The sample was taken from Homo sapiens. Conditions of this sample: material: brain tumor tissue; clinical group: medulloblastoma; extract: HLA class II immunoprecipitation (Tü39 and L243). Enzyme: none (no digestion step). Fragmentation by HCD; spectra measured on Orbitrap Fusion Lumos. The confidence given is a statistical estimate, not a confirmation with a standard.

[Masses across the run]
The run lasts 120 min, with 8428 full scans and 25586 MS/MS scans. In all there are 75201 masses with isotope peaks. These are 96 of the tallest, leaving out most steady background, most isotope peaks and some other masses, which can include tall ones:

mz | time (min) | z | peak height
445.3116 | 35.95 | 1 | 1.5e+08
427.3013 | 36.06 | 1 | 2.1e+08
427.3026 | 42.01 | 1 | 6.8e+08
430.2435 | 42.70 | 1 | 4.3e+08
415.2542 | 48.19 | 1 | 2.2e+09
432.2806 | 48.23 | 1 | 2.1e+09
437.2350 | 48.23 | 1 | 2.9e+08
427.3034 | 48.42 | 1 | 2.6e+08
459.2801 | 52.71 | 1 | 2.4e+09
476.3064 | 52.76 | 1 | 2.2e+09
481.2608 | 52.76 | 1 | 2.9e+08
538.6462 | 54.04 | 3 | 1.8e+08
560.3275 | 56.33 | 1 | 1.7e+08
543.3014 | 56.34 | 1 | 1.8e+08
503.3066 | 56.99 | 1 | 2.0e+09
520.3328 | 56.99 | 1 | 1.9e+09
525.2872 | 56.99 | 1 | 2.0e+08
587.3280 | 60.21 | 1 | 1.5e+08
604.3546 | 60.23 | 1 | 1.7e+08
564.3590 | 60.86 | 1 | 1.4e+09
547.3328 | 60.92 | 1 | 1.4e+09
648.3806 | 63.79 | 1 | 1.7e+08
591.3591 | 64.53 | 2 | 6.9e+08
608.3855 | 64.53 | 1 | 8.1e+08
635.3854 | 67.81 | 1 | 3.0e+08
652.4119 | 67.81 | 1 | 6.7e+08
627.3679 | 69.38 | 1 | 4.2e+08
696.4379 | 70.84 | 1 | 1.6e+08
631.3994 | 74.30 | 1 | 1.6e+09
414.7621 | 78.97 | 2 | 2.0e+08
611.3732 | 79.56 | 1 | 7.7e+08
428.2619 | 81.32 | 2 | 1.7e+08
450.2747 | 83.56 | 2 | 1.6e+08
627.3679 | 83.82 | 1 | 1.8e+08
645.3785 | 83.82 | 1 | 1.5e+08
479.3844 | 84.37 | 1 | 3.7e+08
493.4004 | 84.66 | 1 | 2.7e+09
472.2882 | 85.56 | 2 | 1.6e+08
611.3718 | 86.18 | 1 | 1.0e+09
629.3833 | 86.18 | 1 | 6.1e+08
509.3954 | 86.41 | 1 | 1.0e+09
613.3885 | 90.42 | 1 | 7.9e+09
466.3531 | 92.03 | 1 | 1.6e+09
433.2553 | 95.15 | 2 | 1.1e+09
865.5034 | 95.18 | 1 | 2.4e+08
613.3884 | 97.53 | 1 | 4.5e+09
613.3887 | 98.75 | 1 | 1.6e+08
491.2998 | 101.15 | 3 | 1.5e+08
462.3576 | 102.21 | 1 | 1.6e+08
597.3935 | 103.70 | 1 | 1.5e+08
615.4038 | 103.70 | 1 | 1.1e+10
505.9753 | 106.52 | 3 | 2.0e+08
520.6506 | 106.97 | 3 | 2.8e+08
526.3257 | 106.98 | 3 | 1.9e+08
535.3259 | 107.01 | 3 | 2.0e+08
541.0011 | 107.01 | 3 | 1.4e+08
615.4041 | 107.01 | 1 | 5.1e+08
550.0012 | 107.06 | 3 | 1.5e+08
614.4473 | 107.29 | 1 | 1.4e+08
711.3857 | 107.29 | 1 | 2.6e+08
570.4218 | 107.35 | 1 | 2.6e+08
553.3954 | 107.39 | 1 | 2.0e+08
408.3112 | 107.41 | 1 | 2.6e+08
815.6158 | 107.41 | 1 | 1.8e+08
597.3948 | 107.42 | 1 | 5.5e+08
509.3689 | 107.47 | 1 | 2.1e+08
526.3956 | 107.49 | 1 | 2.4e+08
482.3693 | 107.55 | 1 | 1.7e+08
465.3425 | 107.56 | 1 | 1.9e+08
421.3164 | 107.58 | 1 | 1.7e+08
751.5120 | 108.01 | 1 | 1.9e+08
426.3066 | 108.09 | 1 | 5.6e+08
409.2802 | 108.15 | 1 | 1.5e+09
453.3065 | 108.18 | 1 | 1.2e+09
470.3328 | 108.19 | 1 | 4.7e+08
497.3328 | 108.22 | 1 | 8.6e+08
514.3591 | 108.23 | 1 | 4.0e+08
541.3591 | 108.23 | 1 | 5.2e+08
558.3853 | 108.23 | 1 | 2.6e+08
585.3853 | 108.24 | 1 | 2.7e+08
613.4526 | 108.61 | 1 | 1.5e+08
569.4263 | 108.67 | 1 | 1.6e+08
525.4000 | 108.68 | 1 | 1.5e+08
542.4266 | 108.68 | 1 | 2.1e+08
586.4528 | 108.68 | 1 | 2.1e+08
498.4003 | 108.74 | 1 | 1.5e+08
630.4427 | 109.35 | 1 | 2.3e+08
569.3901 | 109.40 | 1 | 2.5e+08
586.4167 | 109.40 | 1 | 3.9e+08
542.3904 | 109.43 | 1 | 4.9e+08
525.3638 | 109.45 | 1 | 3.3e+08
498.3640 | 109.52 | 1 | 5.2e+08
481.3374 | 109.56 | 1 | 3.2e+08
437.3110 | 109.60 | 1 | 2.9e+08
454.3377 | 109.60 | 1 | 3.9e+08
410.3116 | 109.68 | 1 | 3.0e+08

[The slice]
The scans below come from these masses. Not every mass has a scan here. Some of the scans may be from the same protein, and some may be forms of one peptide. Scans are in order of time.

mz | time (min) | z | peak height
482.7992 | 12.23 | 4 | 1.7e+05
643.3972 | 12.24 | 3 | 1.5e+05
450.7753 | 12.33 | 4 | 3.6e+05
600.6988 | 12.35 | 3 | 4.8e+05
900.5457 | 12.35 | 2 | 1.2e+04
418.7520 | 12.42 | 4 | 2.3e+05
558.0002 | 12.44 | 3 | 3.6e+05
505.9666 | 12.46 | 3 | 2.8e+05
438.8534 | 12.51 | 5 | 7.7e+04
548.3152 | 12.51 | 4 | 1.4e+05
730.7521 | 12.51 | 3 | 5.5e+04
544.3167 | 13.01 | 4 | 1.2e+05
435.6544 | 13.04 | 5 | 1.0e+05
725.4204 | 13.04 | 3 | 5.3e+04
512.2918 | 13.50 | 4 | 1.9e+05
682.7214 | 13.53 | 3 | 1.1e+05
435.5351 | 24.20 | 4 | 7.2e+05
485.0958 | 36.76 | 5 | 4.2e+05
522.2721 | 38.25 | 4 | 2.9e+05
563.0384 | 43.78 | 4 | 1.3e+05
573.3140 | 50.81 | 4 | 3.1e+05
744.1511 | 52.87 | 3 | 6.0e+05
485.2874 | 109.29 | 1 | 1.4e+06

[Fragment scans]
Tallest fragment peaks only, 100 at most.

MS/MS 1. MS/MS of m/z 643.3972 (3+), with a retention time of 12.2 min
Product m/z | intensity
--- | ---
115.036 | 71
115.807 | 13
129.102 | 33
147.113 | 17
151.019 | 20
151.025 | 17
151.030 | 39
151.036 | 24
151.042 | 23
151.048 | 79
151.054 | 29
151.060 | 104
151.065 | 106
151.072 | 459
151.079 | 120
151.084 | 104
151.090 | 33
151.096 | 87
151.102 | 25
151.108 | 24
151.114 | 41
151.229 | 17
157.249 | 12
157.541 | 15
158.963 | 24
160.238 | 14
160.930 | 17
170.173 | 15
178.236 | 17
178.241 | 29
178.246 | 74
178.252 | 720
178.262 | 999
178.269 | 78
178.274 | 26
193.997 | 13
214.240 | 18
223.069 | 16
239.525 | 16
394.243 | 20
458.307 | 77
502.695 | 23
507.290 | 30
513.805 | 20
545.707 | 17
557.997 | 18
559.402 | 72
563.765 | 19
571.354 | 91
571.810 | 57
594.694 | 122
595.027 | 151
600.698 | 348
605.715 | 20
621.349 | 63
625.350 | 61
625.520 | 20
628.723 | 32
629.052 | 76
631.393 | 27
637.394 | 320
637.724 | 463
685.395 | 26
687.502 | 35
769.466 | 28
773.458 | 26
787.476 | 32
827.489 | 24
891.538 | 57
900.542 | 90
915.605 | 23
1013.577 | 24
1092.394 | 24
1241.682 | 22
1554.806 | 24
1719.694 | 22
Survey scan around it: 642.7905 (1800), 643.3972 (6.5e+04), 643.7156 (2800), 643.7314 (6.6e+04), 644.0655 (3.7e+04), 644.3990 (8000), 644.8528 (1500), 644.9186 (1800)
Interpreted peaks:
147.113  y(1) +K
559.402  y(4) +KRK
687.502  y(5) +K
915.605  y(7) +EV
458.307  y(7)(2+)
571.354  y(9)(2+) +PE
900.542  y(15)(2+)
600.698  y(15)(3+)
787.476  b(7)
394.243  b(7)(2+)
1013.577  b(9) +PE
507.290  b(9)(2+)
571.810  b(10)(2+) +E
1241.682  b(11) +V
621.349  b(11)(2+)
685.395  b(12)(2+) +K
827.489  b(14)(2+) +KR
891.538  b(15)(2+) +K
129.102  y(1)-H2O
769.466  b(7)-H2O
637.394  parent-H2O(3+)
637.724  parent-NH3(3+)
Candidates:
1. KVRKSSTPEEVKKRKK, almost certain
Source protein: Cofilin-1 (CFL1, P23528)

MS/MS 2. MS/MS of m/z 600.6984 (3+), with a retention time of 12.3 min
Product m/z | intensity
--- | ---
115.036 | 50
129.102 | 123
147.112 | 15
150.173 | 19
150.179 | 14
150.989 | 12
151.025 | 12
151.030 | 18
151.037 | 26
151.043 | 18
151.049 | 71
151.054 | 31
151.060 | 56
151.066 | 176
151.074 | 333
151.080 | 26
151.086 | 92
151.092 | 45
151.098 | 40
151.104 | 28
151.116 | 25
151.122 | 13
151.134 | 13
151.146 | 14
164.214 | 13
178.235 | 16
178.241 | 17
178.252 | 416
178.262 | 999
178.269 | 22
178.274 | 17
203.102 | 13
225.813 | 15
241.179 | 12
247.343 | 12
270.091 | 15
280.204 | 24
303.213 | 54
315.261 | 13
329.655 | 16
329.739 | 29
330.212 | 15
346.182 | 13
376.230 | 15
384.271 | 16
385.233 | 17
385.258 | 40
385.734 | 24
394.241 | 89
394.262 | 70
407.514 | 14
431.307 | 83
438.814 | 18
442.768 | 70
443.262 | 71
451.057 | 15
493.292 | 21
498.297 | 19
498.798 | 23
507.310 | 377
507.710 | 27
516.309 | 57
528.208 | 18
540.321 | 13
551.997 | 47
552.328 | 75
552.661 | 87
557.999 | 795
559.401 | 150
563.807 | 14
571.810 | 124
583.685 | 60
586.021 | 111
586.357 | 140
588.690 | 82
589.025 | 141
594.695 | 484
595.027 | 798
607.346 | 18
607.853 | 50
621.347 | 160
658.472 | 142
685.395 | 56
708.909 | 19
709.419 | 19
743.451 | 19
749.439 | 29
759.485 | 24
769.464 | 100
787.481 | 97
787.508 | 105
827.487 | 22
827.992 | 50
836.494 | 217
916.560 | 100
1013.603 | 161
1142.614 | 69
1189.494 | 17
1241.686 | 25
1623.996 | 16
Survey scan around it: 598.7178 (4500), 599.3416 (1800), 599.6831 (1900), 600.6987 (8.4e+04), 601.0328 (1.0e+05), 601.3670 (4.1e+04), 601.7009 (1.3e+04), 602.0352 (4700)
Relative to scan 1, this peptide measures about 128.10 Da lighter. Recurring here: that scan's b(7), b(7)(2+), b(10)(2+), b(11), b(11)(2+), b(12)(2+), b(14)(2+) and y(1). Moved by the same mass, divided by the ion's charge: scan 1's y(4) to 431.307 (y(3) here), y(5) to 559.401 (y(4) here), y(7) to 787.508 (y(6) here), y(7)(2+) to 394.262 (y(6)(2+) here), y(9)(2+) to 507.310 (y(8)(2+) here).
Interpreted peaks:
147.112  y(1) +K
303.213  y(2) +R
431.307  y(3) +K
559.401  y(4) +K
280.204  y(4)(2+)
658.472  y(5) +V
329.739  y(5)(2+)
787.508  y(6) +E
394.262  y(6)(2+)
916.560  y(7) +E
1013.603  y(8) +P
507.310  y(8)(2+)
708.909  y(12)(2+)
836.494  y(14)(2+) +VR
557.999  y(14)(3+)
384.271  b(3) +KVR
787.481  b(7)
394.241  b(7)(2+)
442.768  b(8)(2+) +P
1142.614  b(10) +EE
571.810  b(10)(2+)
1241.686  b(11) +V
621.347  b(11)(2+)
685.395  b(12)(2+) +K
749.439  b(13)(2+) +K
827.487  b(14)(2+) +R
129.102  y(1)-H2O
385.258  y(6)-H2O(2+)
498.297  y(8)-H2O(2+)
498.798  y(8)-NH3(2+)
827.992  y(14)-NH3(2+)
769.464  b(7)-H2O
385.233  b(7)-H2O(2+)
385.734  b(7)-NH3(2+)
759.485  a(7)
594.695  parent-H2O(3+)
595.027  parent-NH3(3+)
Candidates:
1. KVRKSSTPEEVKKRK, almost certain
Source protein: Cofilin-1 (CFL1, P23528)

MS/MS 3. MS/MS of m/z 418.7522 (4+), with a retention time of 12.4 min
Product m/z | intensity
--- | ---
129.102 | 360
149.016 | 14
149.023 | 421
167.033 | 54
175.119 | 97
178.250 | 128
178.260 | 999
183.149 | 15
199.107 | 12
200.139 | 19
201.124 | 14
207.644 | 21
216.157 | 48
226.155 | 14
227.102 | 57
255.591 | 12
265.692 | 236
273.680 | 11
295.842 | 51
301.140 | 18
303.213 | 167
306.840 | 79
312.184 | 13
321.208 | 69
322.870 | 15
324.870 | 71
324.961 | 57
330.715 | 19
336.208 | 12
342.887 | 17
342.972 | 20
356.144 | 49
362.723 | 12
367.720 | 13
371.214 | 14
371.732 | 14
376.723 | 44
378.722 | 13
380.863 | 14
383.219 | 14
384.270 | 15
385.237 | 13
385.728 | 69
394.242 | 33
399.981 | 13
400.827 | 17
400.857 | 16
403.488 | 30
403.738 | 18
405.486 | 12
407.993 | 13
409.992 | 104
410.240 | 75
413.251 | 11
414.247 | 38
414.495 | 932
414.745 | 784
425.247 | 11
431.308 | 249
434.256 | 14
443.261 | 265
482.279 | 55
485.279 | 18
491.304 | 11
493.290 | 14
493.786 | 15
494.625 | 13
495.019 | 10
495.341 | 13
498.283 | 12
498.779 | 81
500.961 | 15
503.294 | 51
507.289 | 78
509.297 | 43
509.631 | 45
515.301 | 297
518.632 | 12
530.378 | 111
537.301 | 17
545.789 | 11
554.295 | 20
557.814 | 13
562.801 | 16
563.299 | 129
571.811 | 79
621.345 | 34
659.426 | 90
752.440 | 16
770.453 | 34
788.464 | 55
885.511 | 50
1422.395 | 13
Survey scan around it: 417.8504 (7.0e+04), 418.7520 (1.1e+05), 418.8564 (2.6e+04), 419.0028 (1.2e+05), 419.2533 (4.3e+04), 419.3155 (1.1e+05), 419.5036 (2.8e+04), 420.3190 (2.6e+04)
Against scan 2, the neutral mass is about 128.09 Da lighter. Recurring here: scan 2's b(3), b(7)(2+), b(10)(2+) and b(11)(2+). Shifted by that mass, divided by the ion's charge: that scan's y(2) to 175.119 (y(1) here), y(3) to 303.213 (y(2) here), y(4) to 431.308 (y(3) here), y(4)(2+) to 216.157 (y(3)(2+) here), y(5) to 530.378 (y(4) here).
Interpreted peaks:
175.119  y(1) +R
303.213  y(2) +K
431.308  y(3) +K
216.157  y(3)(2+)
530.378  y(4) +V
265.692  y(4)(2+)
788.464  y(6) +EE
885.511  y(7) +P
443.261  y(7)(2+)
295.842  y(7)(3+)
493.786  y(8)(2+) +T
537.301  y(9)(2+) +S
482.279  y(12)(3+) +RKS
515.301  y(13)(3+) +V
384.270  b(3) +KVR
394.242  b(7)(2+)
507.289  b(9)(2+) +PE
571.811  b(10)(2+) +E
621.345  b(11)(2+) +V
207.644  y(3)-NH3(2+)
321.208  y(5)-H2O(2+)
495.341  b(4)-NH3
770.453  b(7)-NH3
385.237  b(7)-H2O(2+)
385.728  b(7)-NH3(2+)
434.256  b(8)-NH3(2+)
498.283  b(9)-H2O(2+)
498.779  b(9)-NH3(2+)
562.801  b(10)-H2O(2+)
563.299  b(10)-NH3(2+)
414.247  parent-H2O(4+)
414.495  parent-NH3(4+)
199.107  internal TP
227.102  internal PE
356.144  internal PEE
414.745  parent-NH3(4+) 13C
Candidates:
1. KVRKSSTPEEVKKR, almost certain
Source protein: Cofilin-1 (CFL1, P23528)

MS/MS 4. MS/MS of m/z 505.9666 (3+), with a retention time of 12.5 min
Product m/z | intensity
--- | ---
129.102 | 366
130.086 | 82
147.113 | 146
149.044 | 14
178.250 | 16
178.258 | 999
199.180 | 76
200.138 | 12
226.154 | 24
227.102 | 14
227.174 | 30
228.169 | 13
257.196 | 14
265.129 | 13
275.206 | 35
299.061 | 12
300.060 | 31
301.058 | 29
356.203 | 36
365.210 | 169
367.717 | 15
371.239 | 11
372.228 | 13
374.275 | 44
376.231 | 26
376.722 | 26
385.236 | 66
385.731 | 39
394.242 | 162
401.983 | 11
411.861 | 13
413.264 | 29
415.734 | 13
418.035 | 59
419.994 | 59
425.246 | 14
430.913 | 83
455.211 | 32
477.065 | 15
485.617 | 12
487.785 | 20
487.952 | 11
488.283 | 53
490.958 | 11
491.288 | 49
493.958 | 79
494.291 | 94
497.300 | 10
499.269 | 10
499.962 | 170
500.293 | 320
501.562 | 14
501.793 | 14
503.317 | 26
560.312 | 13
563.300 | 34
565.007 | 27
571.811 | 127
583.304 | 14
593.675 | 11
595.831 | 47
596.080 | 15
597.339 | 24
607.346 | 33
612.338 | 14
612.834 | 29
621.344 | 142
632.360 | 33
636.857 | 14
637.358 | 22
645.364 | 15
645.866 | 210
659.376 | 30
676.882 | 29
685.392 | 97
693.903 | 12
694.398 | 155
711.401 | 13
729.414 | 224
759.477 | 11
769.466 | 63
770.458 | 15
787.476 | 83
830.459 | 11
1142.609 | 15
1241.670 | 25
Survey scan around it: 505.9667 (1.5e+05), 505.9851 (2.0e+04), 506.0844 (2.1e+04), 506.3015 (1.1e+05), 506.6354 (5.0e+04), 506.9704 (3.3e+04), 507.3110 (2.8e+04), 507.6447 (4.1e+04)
Relative to scan 3, the neutral mass is about 156.10 Da lighter. Shared peaks include that scan's b(7)(2+), b(10)(2+) and b(11)(2+). Moved by the same mass: that scan's b(3) to 228.169 (b(2) here), y(2) to 147.113 (y(1) here), y(3) to 275.206 (y(2) here), y(4) to 374.275 (y(3) here), y(6) to 632.360 (y(5) here).
Interpreted peaks:
147.113  y(1) +K
275.206  y(2) +K
374.275  y(3) +V
503.317  y(4) +E
632.360  y(5) +E
729.414  y(6) +P
365.210  y(6)(2+)
830.459  y(7) +T
415.734  y(7)(2+)
694.398  y(12)(2+)
228.169  b(2) +KV
787.476  b(7)
394.242  b(7)(2+)
1142.609  b(10) +PEE
571.811  b(10)(2+)
1241.670  b(11) +V
621.344  b(11)(2+)
685.392  b(12)(2+) +K
129.102  y(1)-H2O
130.086  y(1)-NH3
257.196  y(2)-H2O
711.401  y(6)-H2O
356.203  y(6)-H2O(2+)
769.466  b(7)-H2O
385.236  b(7)-H2O(2+)
385.731  b(7)-NH3(2+)
563.300  b(10)-NH3(2+)
612.338  b(11)-H2O(2+)
612.834  b(11)-NH3(2+)
676.882  b(12)-NH3(2+)
759.477  a(7)
499.962  parent-H2O(3+)
500.293  parent-NH3(3+)
227.102  internal PE
455.211  internal PEEV
583.304  internal PEEVK
Candidates:
1. KVRKSSTPEEVKK, almost certain
Source protein: Cofilin-1 (CFL1, P23528)

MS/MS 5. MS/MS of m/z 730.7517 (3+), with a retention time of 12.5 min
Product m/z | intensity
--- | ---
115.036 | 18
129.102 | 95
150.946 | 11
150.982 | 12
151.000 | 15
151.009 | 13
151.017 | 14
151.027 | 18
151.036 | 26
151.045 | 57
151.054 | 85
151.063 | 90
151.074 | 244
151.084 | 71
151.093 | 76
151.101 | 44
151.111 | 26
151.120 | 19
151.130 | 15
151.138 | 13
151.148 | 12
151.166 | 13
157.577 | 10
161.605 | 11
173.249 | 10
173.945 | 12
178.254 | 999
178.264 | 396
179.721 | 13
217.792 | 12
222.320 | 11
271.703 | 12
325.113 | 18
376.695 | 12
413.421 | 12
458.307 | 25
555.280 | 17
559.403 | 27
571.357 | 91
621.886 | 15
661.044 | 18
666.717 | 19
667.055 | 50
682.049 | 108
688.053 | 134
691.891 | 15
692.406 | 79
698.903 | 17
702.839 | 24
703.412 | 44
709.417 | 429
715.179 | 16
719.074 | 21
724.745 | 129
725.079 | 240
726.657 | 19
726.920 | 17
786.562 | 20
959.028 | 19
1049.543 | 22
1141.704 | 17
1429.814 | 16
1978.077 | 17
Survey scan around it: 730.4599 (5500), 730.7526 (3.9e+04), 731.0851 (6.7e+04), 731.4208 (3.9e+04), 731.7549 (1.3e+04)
Against scan 1, this peptide measures about 262.06 Da heavier. Shared peaks include scan 1's y(4), y(7)(2+) and y(9)(2+). Moved by the same mass, divided by the ion's charge: that scan's b(7) to 1049.543 (b(9) here), b(10)(2+) to 702.839 (b(12)(2+) here).
Interpreted peaks:
559.403  y(4)
786.562  y(6) +VK
458.307  y(7)(2+) +E
1141.704  y(9) +PE
571.357  y(9)(2+)
621.886  y(10)(2+) +T
692.406  y(17)(3+)
1049.543  b(9)
702.839  b(12)(2+) +PEE
129.102  y(1)-H2O
709.417  parent-CH4SO(3+)
724.745  parent-H2O(3+)
725.079  parent-NH3(3+)
Candidates:
1. DM(ox)KVRKSSTPEEVKKRKK, highly likely
Source protein: Cofilin-1 (CFL1, P23528)

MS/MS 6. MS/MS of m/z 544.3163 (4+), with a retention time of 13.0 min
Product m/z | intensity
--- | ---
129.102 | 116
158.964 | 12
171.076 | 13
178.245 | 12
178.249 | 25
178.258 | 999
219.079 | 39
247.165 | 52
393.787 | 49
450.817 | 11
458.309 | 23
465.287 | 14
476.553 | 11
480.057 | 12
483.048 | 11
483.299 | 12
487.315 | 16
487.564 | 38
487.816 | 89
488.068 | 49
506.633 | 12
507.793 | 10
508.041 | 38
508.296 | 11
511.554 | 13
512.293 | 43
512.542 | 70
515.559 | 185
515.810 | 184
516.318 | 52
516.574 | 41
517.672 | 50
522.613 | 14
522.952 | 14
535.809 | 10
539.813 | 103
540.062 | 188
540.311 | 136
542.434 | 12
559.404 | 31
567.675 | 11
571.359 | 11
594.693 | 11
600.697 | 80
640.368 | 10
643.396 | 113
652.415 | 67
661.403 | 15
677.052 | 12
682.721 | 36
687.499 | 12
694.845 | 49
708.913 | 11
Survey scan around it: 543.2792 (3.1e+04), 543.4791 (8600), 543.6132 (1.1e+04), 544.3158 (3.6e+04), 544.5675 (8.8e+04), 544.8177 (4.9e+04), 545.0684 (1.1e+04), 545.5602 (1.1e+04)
Against scan 5, the neutral mass is about 16.00 Da lighter. Recurring here: that scan's y(4), y(7)(2+) and y(9)(2+). Shifted by that mass, divided by the ion's charge: that scan's b(12)(2+) to 694.845.
Interpreted peaks:
559.404  y(4)
687.499  y(5) +K
393.787  y(6)(2+) +V
458.309  y(7)(2+) +E
571.359  y(9)(2+) +PE
708.913  y(12)(2+) +SST
567.675  y(14)(3+) +RK
600.697  y(15)(3+) +V
643.396  y(16)(3+) +K
515.559  y(17)(4+) +M
694.845  b(12)(2+)
129.102  y(1)-H2O
219.079  a(2)
539.813  parent-H2O(4+)
540.062  parent-NH3(4+)
515.810  y(17)(4+) 13C
540.311  parent-NH3(4+) 13C
Candidates:
1. DMKVRKSSTPEEVKKRKK, almost certain
Source protein: Cofilin-1 (CFL1, P23528)

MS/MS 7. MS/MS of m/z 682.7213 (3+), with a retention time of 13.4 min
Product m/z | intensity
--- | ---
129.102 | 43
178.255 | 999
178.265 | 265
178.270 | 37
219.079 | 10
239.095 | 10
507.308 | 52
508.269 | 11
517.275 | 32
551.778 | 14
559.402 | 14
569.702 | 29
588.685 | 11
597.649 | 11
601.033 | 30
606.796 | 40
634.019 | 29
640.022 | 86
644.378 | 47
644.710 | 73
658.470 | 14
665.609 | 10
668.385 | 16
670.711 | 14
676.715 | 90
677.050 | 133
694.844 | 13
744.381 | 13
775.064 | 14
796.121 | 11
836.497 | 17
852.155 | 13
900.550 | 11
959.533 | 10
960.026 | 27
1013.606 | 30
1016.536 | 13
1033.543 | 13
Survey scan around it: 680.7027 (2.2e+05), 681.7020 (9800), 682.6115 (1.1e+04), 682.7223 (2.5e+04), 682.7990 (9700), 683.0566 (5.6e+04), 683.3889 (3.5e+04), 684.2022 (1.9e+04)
Against scan 6, this peptide measures about 128.09 Da lighter. The peaks in common include scan 6's b(12)(2+). Moved by the same mass, divided by the ion's charge: scan 6's y(5) to 559.402 (y(4) here), y(9)(2+) to 507.308 (y(8)(2+) here).
Interpreted peaks:
559.402  y(4)
658.470  y(5) +V
1013.606  y(8) +PEE
507.308  y(8)(2+)
836.497  y(14)(2+)
900.550  y(15)(2+) +K
644.378  y(16)(3+) +M
1033.543  b(9)
517.275  b(9)(2+)
694.844  b(12)(2+) +PEE
744.381  b(13)(2+) +V
129.102  y(1)-H2O
508.269  b(9)-H2O(2+)
219.079  a(2)
676.715  parent-H2O(3+)
677.050  parent-NH3(3+)
644.710  y(16)(3+) 13C
Candidates:
1. DMKVRKSSTPEEVKKRK, highly likely
Source protein: Cofilin-1 (CFL1, P23528)

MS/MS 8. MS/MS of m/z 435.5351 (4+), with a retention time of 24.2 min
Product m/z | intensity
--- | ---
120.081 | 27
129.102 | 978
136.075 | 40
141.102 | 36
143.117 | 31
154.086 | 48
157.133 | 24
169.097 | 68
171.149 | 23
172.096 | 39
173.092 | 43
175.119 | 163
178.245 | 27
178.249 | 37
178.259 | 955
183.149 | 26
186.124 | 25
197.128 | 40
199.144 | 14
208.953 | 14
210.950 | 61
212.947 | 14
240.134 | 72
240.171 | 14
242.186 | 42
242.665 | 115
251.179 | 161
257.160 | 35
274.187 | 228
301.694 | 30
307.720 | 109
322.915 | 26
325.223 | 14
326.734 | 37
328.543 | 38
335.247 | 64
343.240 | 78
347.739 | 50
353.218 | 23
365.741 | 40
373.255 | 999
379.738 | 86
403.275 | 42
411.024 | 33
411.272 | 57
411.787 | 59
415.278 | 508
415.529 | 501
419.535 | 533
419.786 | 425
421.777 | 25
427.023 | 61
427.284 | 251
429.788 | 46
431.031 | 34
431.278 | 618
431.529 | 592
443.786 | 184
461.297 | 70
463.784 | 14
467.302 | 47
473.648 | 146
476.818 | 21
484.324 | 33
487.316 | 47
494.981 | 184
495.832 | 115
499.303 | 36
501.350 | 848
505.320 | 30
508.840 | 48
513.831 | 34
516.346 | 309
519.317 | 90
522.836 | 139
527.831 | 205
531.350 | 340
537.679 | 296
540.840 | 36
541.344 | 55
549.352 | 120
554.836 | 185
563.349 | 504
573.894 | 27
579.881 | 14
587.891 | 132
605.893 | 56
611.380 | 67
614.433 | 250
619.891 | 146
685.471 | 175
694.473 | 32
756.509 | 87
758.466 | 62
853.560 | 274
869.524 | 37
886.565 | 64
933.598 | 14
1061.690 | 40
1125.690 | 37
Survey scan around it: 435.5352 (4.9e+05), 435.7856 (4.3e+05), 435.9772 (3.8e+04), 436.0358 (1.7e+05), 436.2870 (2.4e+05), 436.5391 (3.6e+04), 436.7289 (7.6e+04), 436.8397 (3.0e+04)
Interpreted peaks:
175.119  y(1) +R
274.187  y(2) +V
373.255  y(3) +V
501.350  y(4) +K
251.179  y(4)(2+)
614.433  y(5) +L
307.720  y(5)(2+)
685.471  y(6) +A
343.240  y(6)(2+)
756.509  y(7) +A
853.560  y(8) +P
427.284  y(8)(2+)
476.818  y(9)(2+) +V
494.981  y(13)(3+)
537.679  y(14)(3+) +K
129.102  b(2)(2+) +KK
886.565  b(7)
443.786  b(7)(2+)
328.543  b(8)(3+) +P
527.831  b(9)(2+) +A
1125.690  b(10) +A
563.349  b(10)(2+)
619.891  b(11)(2+) +L
257.160  y(2)-NH3
484.324  y(4)-NH3
242.665  y(4)-NH3(2+)
240.171  b(2)-NH3
519.317  b(9)-NH3(2+)
1061.690  b(10)-CH4SO
554.836  b(10)-NH3(2+)
611.380  b(11)-NH3(2+)
419.535  parent-CH4SO(4+)
431.031  parent-H2O(4+)
431.278  parent-NH3(4+)
141.102  internal PA-CO
169.097  internal PA
171.149  internal VV-CO
197.128  internal VP
199.144  internal VV
240.134  internal PAA
242.186  internal LK
353.218  internal PAAL
419.786  parent-CH4SO(4+) 13C
431.529  parent-NH3(4+) 13C
Candidates:
1. KKKRM(ox)VVPAALKVVR, almost certain
Source protein: Large ribosomal subunit protein uL13 (RPL13A, P40429) (or a close relative)

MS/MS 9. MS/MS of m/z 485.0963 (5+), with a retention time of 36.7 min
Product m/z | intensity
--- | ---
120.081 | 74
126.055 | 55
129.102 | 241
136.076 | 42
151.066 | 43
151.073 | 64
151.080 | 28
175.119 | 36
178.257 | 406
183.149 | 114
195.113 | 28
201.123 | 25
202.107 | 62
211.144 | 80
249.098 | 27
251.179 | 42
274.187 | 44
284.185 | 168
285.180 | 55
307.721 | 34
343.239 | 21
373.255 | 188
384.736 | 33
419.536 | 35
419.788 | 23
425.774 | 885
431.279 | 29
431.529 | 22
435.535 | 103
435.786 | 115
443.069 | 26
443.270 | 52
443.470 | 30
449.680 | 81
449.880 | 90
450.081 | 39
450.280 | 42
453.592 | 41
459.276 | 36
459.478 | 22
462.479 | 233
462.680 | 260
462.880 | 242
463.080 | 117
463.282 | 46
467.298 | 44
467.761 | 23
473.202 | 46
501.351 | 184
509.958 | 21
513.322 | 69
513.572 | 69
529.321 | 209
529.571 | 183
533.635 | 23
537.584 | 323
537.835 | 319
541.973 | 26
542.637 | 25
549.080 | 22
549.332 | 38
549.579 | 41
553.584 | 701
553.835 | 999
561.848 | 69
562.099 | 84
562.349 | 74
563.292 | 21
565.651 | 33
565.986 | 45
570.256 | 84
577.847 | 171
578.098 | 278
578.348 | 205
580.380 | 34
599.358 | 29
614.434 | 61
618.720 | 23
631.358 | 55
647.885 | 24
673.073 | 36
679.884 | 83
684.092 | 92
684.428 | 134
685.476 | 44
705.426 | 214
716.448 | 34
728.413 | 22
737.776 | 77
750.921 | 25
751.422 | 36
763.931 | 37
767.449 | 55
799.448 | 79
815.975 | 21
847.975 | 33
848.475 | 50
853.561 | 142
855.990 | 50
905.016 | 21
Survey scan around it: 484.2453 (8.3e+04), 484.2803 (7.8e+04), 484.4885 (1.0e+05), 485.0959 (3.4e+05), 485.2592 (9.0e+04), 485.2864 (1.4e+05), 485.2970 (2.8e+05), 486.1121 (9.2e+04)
Relative to scan 8, this peptide measures about 682.33 Da heavier. The peaks in common include scan 8's y(3), y(4), y(4)(2+), y(5), y(5)(2+), y(6), y(6)(2+) and y(8).
Interpreted peaks:
175.119  y(1) +R
274.187  y(2) +V
373.255  y(3) +V
501.351  y(4) +K
251.179  y(4)(2+)
614.434  y(5) +L
307.721  y(5)(2+)
685.476  y(6) +A
343.239  y(6)(2+)
853.561  y(8) +PA
580.380  y(15)(3+)
618.720  y(16)(3+) +D
673.073  y(17)(3+) +Y
705.426  y(18)(3+) +P
737.776  y(19)(3+) +P
443.069  y(19)(5+)
462.479  y(20)(5+) +P
211.144  b(2) +IP
183.149  a(2)
136.076  Y immonium
443.270  y(19)(5+) 13C
443.470  y(19)(5+) 13C2
462.680  y(20)(5+) 13C
462.880  y(20)(5+) 13C2
463.080  y(20)(5+) 13C3
Candidates:
1. IPPPYDKKKRM(ox)VVPAALKVVR, highly likely
Source protein: Large ribosomal subunit protein uL13 (RPL13A, P40429) (or a close relative)

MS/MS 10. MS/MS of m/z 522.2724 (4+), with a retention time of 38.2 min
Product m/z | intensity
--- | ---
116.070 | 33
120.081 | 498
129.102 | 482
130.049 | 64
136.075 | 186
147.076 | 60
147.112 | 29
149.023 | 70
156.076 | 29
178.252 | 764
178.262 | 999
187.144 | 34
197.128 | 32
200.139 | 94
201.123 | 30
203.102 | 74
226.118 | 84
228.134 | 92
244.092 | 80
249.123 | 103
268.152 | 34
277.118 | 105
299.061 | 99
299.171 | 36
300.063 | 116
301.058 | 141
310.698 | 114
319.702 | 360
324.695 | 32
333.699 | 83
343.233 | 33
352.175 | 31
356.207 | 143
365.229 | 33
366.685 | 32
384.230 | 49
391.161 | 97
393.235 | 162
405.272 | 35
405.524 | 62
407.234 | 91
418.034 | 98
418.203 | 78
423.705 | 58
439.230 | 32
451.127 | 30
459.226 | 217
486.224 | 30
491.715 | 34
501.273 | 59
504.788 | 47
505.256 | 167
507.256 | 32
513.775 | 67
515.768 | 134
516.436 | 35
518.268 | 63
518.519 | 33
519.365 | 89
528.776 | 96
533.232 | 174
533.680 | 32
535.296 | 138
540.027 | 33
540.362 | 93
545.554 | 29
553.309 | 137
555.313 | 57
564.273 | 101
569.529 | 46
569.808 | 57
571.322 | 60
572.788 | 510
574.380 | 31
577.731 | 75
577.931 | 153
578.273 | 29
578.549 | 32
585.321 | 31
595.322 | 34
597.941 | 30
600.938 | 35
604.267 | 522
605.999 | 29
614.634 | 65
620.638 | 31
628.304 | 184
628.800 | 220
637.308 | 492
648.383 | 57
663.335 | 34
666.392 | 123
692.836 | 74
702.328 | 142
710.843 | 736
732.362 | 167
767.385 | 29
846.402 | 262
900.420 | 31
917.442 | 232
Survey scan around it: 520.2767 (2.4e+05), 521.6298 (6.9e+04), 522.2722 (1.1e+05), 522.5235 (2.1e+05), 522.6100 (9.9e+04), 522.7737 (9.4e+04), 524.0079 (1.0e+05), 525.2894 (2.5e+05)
Interpreted peaks:
147.076  y(1) +Q
418.203  y(3) +RD
533.232  y(4) +D
604.267  y(5) +A
732.362  y(6) +K
366.685  y(6)(2+)
846.402  y(7) +N
423.705  y(7)(2+)
917.442  y(8) +A
459.226  y(8)(2+)
515.768  y(9)(2+) +L
572.788  y(10)(2+) +N
637.308  y(11)(2+) +E
710.843  y(12)(2+) +F
767.385  y(13)(2+) +I
365.229  b(3) +VKH
553.309  b(5) +ST
666.392  b(6) +I
333.699  b(6)(2+)
407.234  b(7)(2+) +F
528.776  b(9)(2+) +EN
585.321  b(10)(2+) +L
130.049  y(1)-NH3
244.092  y(2)-H2O
900.420  y(8)-NH3
507.256  y(9)-NH3(2+)
564.273  y(10)-NH3(2+)
628.304  y(11)-H2O(2+)
628.800  y(11)-NH3(2+)
702.328  y(12)-NH3(2+)
535.296  b(5)-H2O
268.152  b(5)-H2O(2+)
648.383  b(6)-H2O
324.695  b(6)-H2O(2+)
200.139  internal KA
228.134  internal NL
249.123  internal FE-CO
277.118  internal FE
299.171  internal NLA
391.161  internal FEN
439.230  internal HSTI
120.081  F immonium
Candidates:
1. VKHSTIFENLANKADRDQ, almost certain
Source protein: Serotransferrin (TF, P02787)

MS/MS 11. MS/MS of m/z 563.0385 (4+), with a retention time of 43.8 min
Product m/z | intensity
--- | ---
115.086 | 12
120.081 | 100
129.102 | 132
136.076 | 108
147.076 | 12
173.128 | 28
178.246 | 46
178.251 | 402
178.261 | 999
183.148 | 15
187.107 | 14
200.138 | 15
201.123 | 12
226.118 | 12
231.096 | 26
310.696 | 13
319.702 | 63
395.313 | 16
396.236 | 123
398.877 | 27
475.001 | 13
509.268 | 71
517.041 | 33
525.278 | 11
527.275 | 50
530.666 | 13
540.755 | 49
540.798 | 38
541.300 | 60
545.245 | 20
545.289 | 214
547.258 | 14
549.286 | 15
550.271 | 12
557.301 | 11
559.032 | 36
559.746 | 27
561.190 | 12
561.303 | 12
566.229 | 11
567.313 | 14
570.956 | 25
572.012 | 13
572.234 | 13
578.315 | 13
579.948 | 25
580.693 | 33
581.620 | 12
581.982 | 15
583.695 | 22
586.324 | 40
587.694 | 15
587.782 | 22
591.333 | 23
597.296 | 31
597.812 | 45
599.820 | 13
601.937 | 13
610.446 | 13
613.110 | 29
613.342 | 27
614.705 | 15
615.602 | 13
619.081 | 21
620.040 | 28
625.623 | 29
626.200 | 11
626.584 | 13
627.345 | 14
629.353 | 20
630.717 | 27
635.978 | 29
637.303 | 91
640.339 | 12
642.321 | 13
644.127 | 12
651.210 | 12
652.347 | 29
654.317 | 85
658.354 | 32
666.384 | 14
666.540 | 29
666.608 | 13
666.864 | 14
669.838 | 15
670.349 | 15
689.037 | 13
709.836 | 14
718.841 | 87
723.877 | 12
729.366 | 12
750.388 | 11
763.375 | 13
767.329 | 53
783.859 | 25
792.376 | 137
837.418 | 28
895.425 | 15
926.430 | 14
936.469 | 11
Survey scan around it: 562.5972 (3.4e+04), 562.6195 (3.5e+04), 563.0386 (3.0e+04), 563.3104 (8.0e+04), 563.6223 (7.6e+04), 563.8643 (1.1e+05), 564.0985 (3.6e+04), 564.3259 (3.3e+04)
Against scan 10, this peptide measures about 163.06 Da heavier. The peaks in common include scan 10's b(6). Moved by the same mass, divided by the ion's charge: scan 10's y(5) to 767.329 (y(6) here), y(6) to 895.425 (y(7) here), y(8)(2+) to 540.755 (y(9)(2+) here), y(9)(2+) to 597.296 (y(10)(2+) here), y(10)(2+) to 654.317 (y(11)(2+) here).
Interpreted peaks:
767.329  y(6)
895.425  y(7) +K
540.755  y(9)(2+) +AN
597.296  y(10)(2+) +L
654.317  y(11)(2+) +N
718.841  y(12)(2+) +E
792.376  y(13)(2+) +F
666.384  b(6)
709.836  y(12)-H2O(2+)
783.859  y(13)-NH3(2+)
120.081  F immonium
136.076  Y immonium
Candidates:
1. VKHSTIFENLANKADRDQY, highly likely
Source protein: Serotransferrin (TF, P02787)

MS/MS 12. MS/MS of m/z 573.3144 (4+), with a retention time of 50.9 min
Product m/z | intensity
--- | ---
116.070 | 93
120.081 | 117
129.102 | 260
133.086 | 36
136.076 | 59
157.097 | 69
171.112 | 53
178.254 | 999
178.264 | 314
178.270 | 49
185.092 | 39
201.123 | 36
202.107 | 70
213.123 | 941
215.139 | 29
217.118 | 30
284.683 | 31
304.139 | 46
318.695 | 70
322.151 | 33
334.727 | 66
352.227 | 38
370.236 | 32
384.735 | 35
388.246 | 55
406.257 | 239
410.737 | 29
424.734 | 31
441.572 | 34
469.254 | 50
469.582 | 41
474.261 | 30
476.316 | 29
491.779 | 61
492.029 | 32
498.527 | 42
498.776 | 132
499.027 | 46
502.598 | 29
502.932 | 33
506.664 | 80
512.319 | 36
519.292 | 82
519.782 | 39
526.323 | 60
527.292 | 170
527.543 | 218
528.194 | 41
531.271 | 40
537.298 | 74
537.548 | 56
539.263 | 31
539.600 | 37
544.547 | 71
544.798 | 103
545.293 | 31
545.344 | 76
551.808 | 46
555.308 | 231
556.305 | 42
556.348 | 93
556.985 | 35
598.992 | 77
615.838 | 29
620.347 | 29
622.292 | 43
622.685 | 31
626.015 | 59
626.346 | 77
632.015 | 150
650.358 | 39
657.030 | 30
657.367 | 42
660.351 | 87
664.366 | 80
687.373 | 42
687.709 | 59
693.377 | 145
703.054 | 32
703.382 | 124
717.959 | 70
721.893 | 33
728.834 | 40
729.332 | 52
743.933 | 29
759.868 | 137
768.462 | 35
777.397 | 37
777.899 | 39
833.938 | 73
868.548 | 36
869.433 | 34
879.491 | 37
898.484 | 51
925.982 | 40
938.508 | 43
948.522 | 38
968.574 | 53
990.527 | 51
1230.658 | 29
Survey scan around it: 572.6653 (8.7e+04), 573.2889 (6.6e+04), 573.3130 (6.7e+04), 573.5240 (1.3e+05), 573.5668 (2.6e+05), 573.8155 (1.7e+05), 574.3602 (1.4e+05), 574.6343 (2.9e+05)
Interpreted peaks:
116.070  y(1) +P
213.123  y(2) +P
721.893  y(13)(2+)
519.292  y(14)(3+) +L
556.985  y(15)(3+) +L
657.030  y(18)(3+) +GKD
527.292  y(19)(4+) +H
185.092  b(2) +SP
322.151  b(3) +H
622.292  b(6) +GKD
424.734  b(8)(2+) +LL
869.433  b(16)(2+)
925.982  b(17)(2+) +L
660.351  b(18)(3+) +K
693.377  b(19)(3+) +V
948.522  y(9)-NH3
304.139  b(3)-H2O
157.097  a(2)
120.081  F immonium
527.543  y(19)(4+) 13C
657.367  y(18)(3+) 13C
Candidates:
1. SPHGKDLLFKDSAHGFLKVPP, almost certain
Source protein: Serotransferrin (TF, P02787)

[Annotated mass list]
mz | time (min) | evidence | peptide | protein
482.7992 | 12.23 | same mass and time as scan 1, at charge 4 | KVRKSSTPEEVKKRKK | CFL1
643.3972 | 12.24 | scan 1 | KVRKSSTPEEVKKRKK | CFL1
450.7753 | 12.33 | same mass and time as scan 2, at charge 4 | KVRKSSTPEEVKKRK | CFL1
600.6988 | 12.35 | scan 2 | KVRKSSTPEEVKKRK | CFL1
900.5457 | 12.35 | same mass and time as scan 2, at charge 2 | KVRKSSTPEEVKKRK | CFL1
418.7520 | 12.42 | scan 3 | KVRKSSTPEEVKKR | CFL1
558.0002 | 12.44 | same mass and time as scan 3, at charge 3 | KVRKSSTPEEVKKR | CFL1
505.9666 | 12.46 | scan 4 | KVRKSSTPEEVKK | CFL1
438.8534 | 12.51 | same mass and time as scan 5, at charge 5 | DM(ox)KVRKSSTPEEVKKRKK | CFL1
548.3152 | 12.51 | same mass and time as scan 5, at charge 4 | DM(ox)KVRKSSTPEEVKKRKK | CFL1
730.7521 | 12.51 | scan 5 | DM(ox)KVRKSSTPEEVKKRKK | CFL1
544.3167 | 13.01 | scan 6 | DMKVRKSSTPEEVKKRKK | CFL1
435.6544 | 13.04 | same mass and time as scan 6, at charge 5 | DMKVRKSSTPEEVKKRKK | CFL1
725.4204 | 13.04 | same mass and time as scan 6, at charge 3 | DMKVRKSSTPEEVKKRKK | CFL1
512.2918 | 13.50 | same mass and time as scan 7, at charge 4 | DMKVRKSSTPEEVKKRK | CFL1
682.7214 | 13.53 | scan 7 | DMKVRKSSTPEEVKKRK | CFL1
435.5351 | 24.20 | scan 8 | KKKRM(ox)VVPAALKVVR | RPL13A (or a close relative)
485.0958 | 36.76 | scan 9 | IPPPYDKKKRM(ox)VVPAALKVVR | RPL13A (or a close relative)
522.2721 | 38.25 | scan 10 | VKHSTIFENLANKADRDQ | TF
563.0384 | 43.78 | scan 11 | VKHSTIFENLANKADRDQY | TF
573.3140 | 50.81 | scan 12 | SPHGKDLLFKDSAHGFLKVPP | TF
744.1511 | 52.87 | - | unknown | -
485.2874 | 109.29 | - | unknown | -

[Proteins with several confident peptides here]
- Scans 1, 2, 3, 4, 5, 6 and 7: 6 peptides of Cofilin-1 (CFL1, P23528). These scans cover residues 17-34 of its 166 residues.
- Scans 8 and 9: 2 peptides of Large ribosomal subunit protein uL13 (RPL13A, P40429). These scans cover residues 108-128 of its 203 residues. Each could also come from a close relative.
- Scans 10, 11 and 12: 3 peptides of Serotransferrin (TF, P02787). These scans cover residues 224-242 and 306-326 of its 698 residues.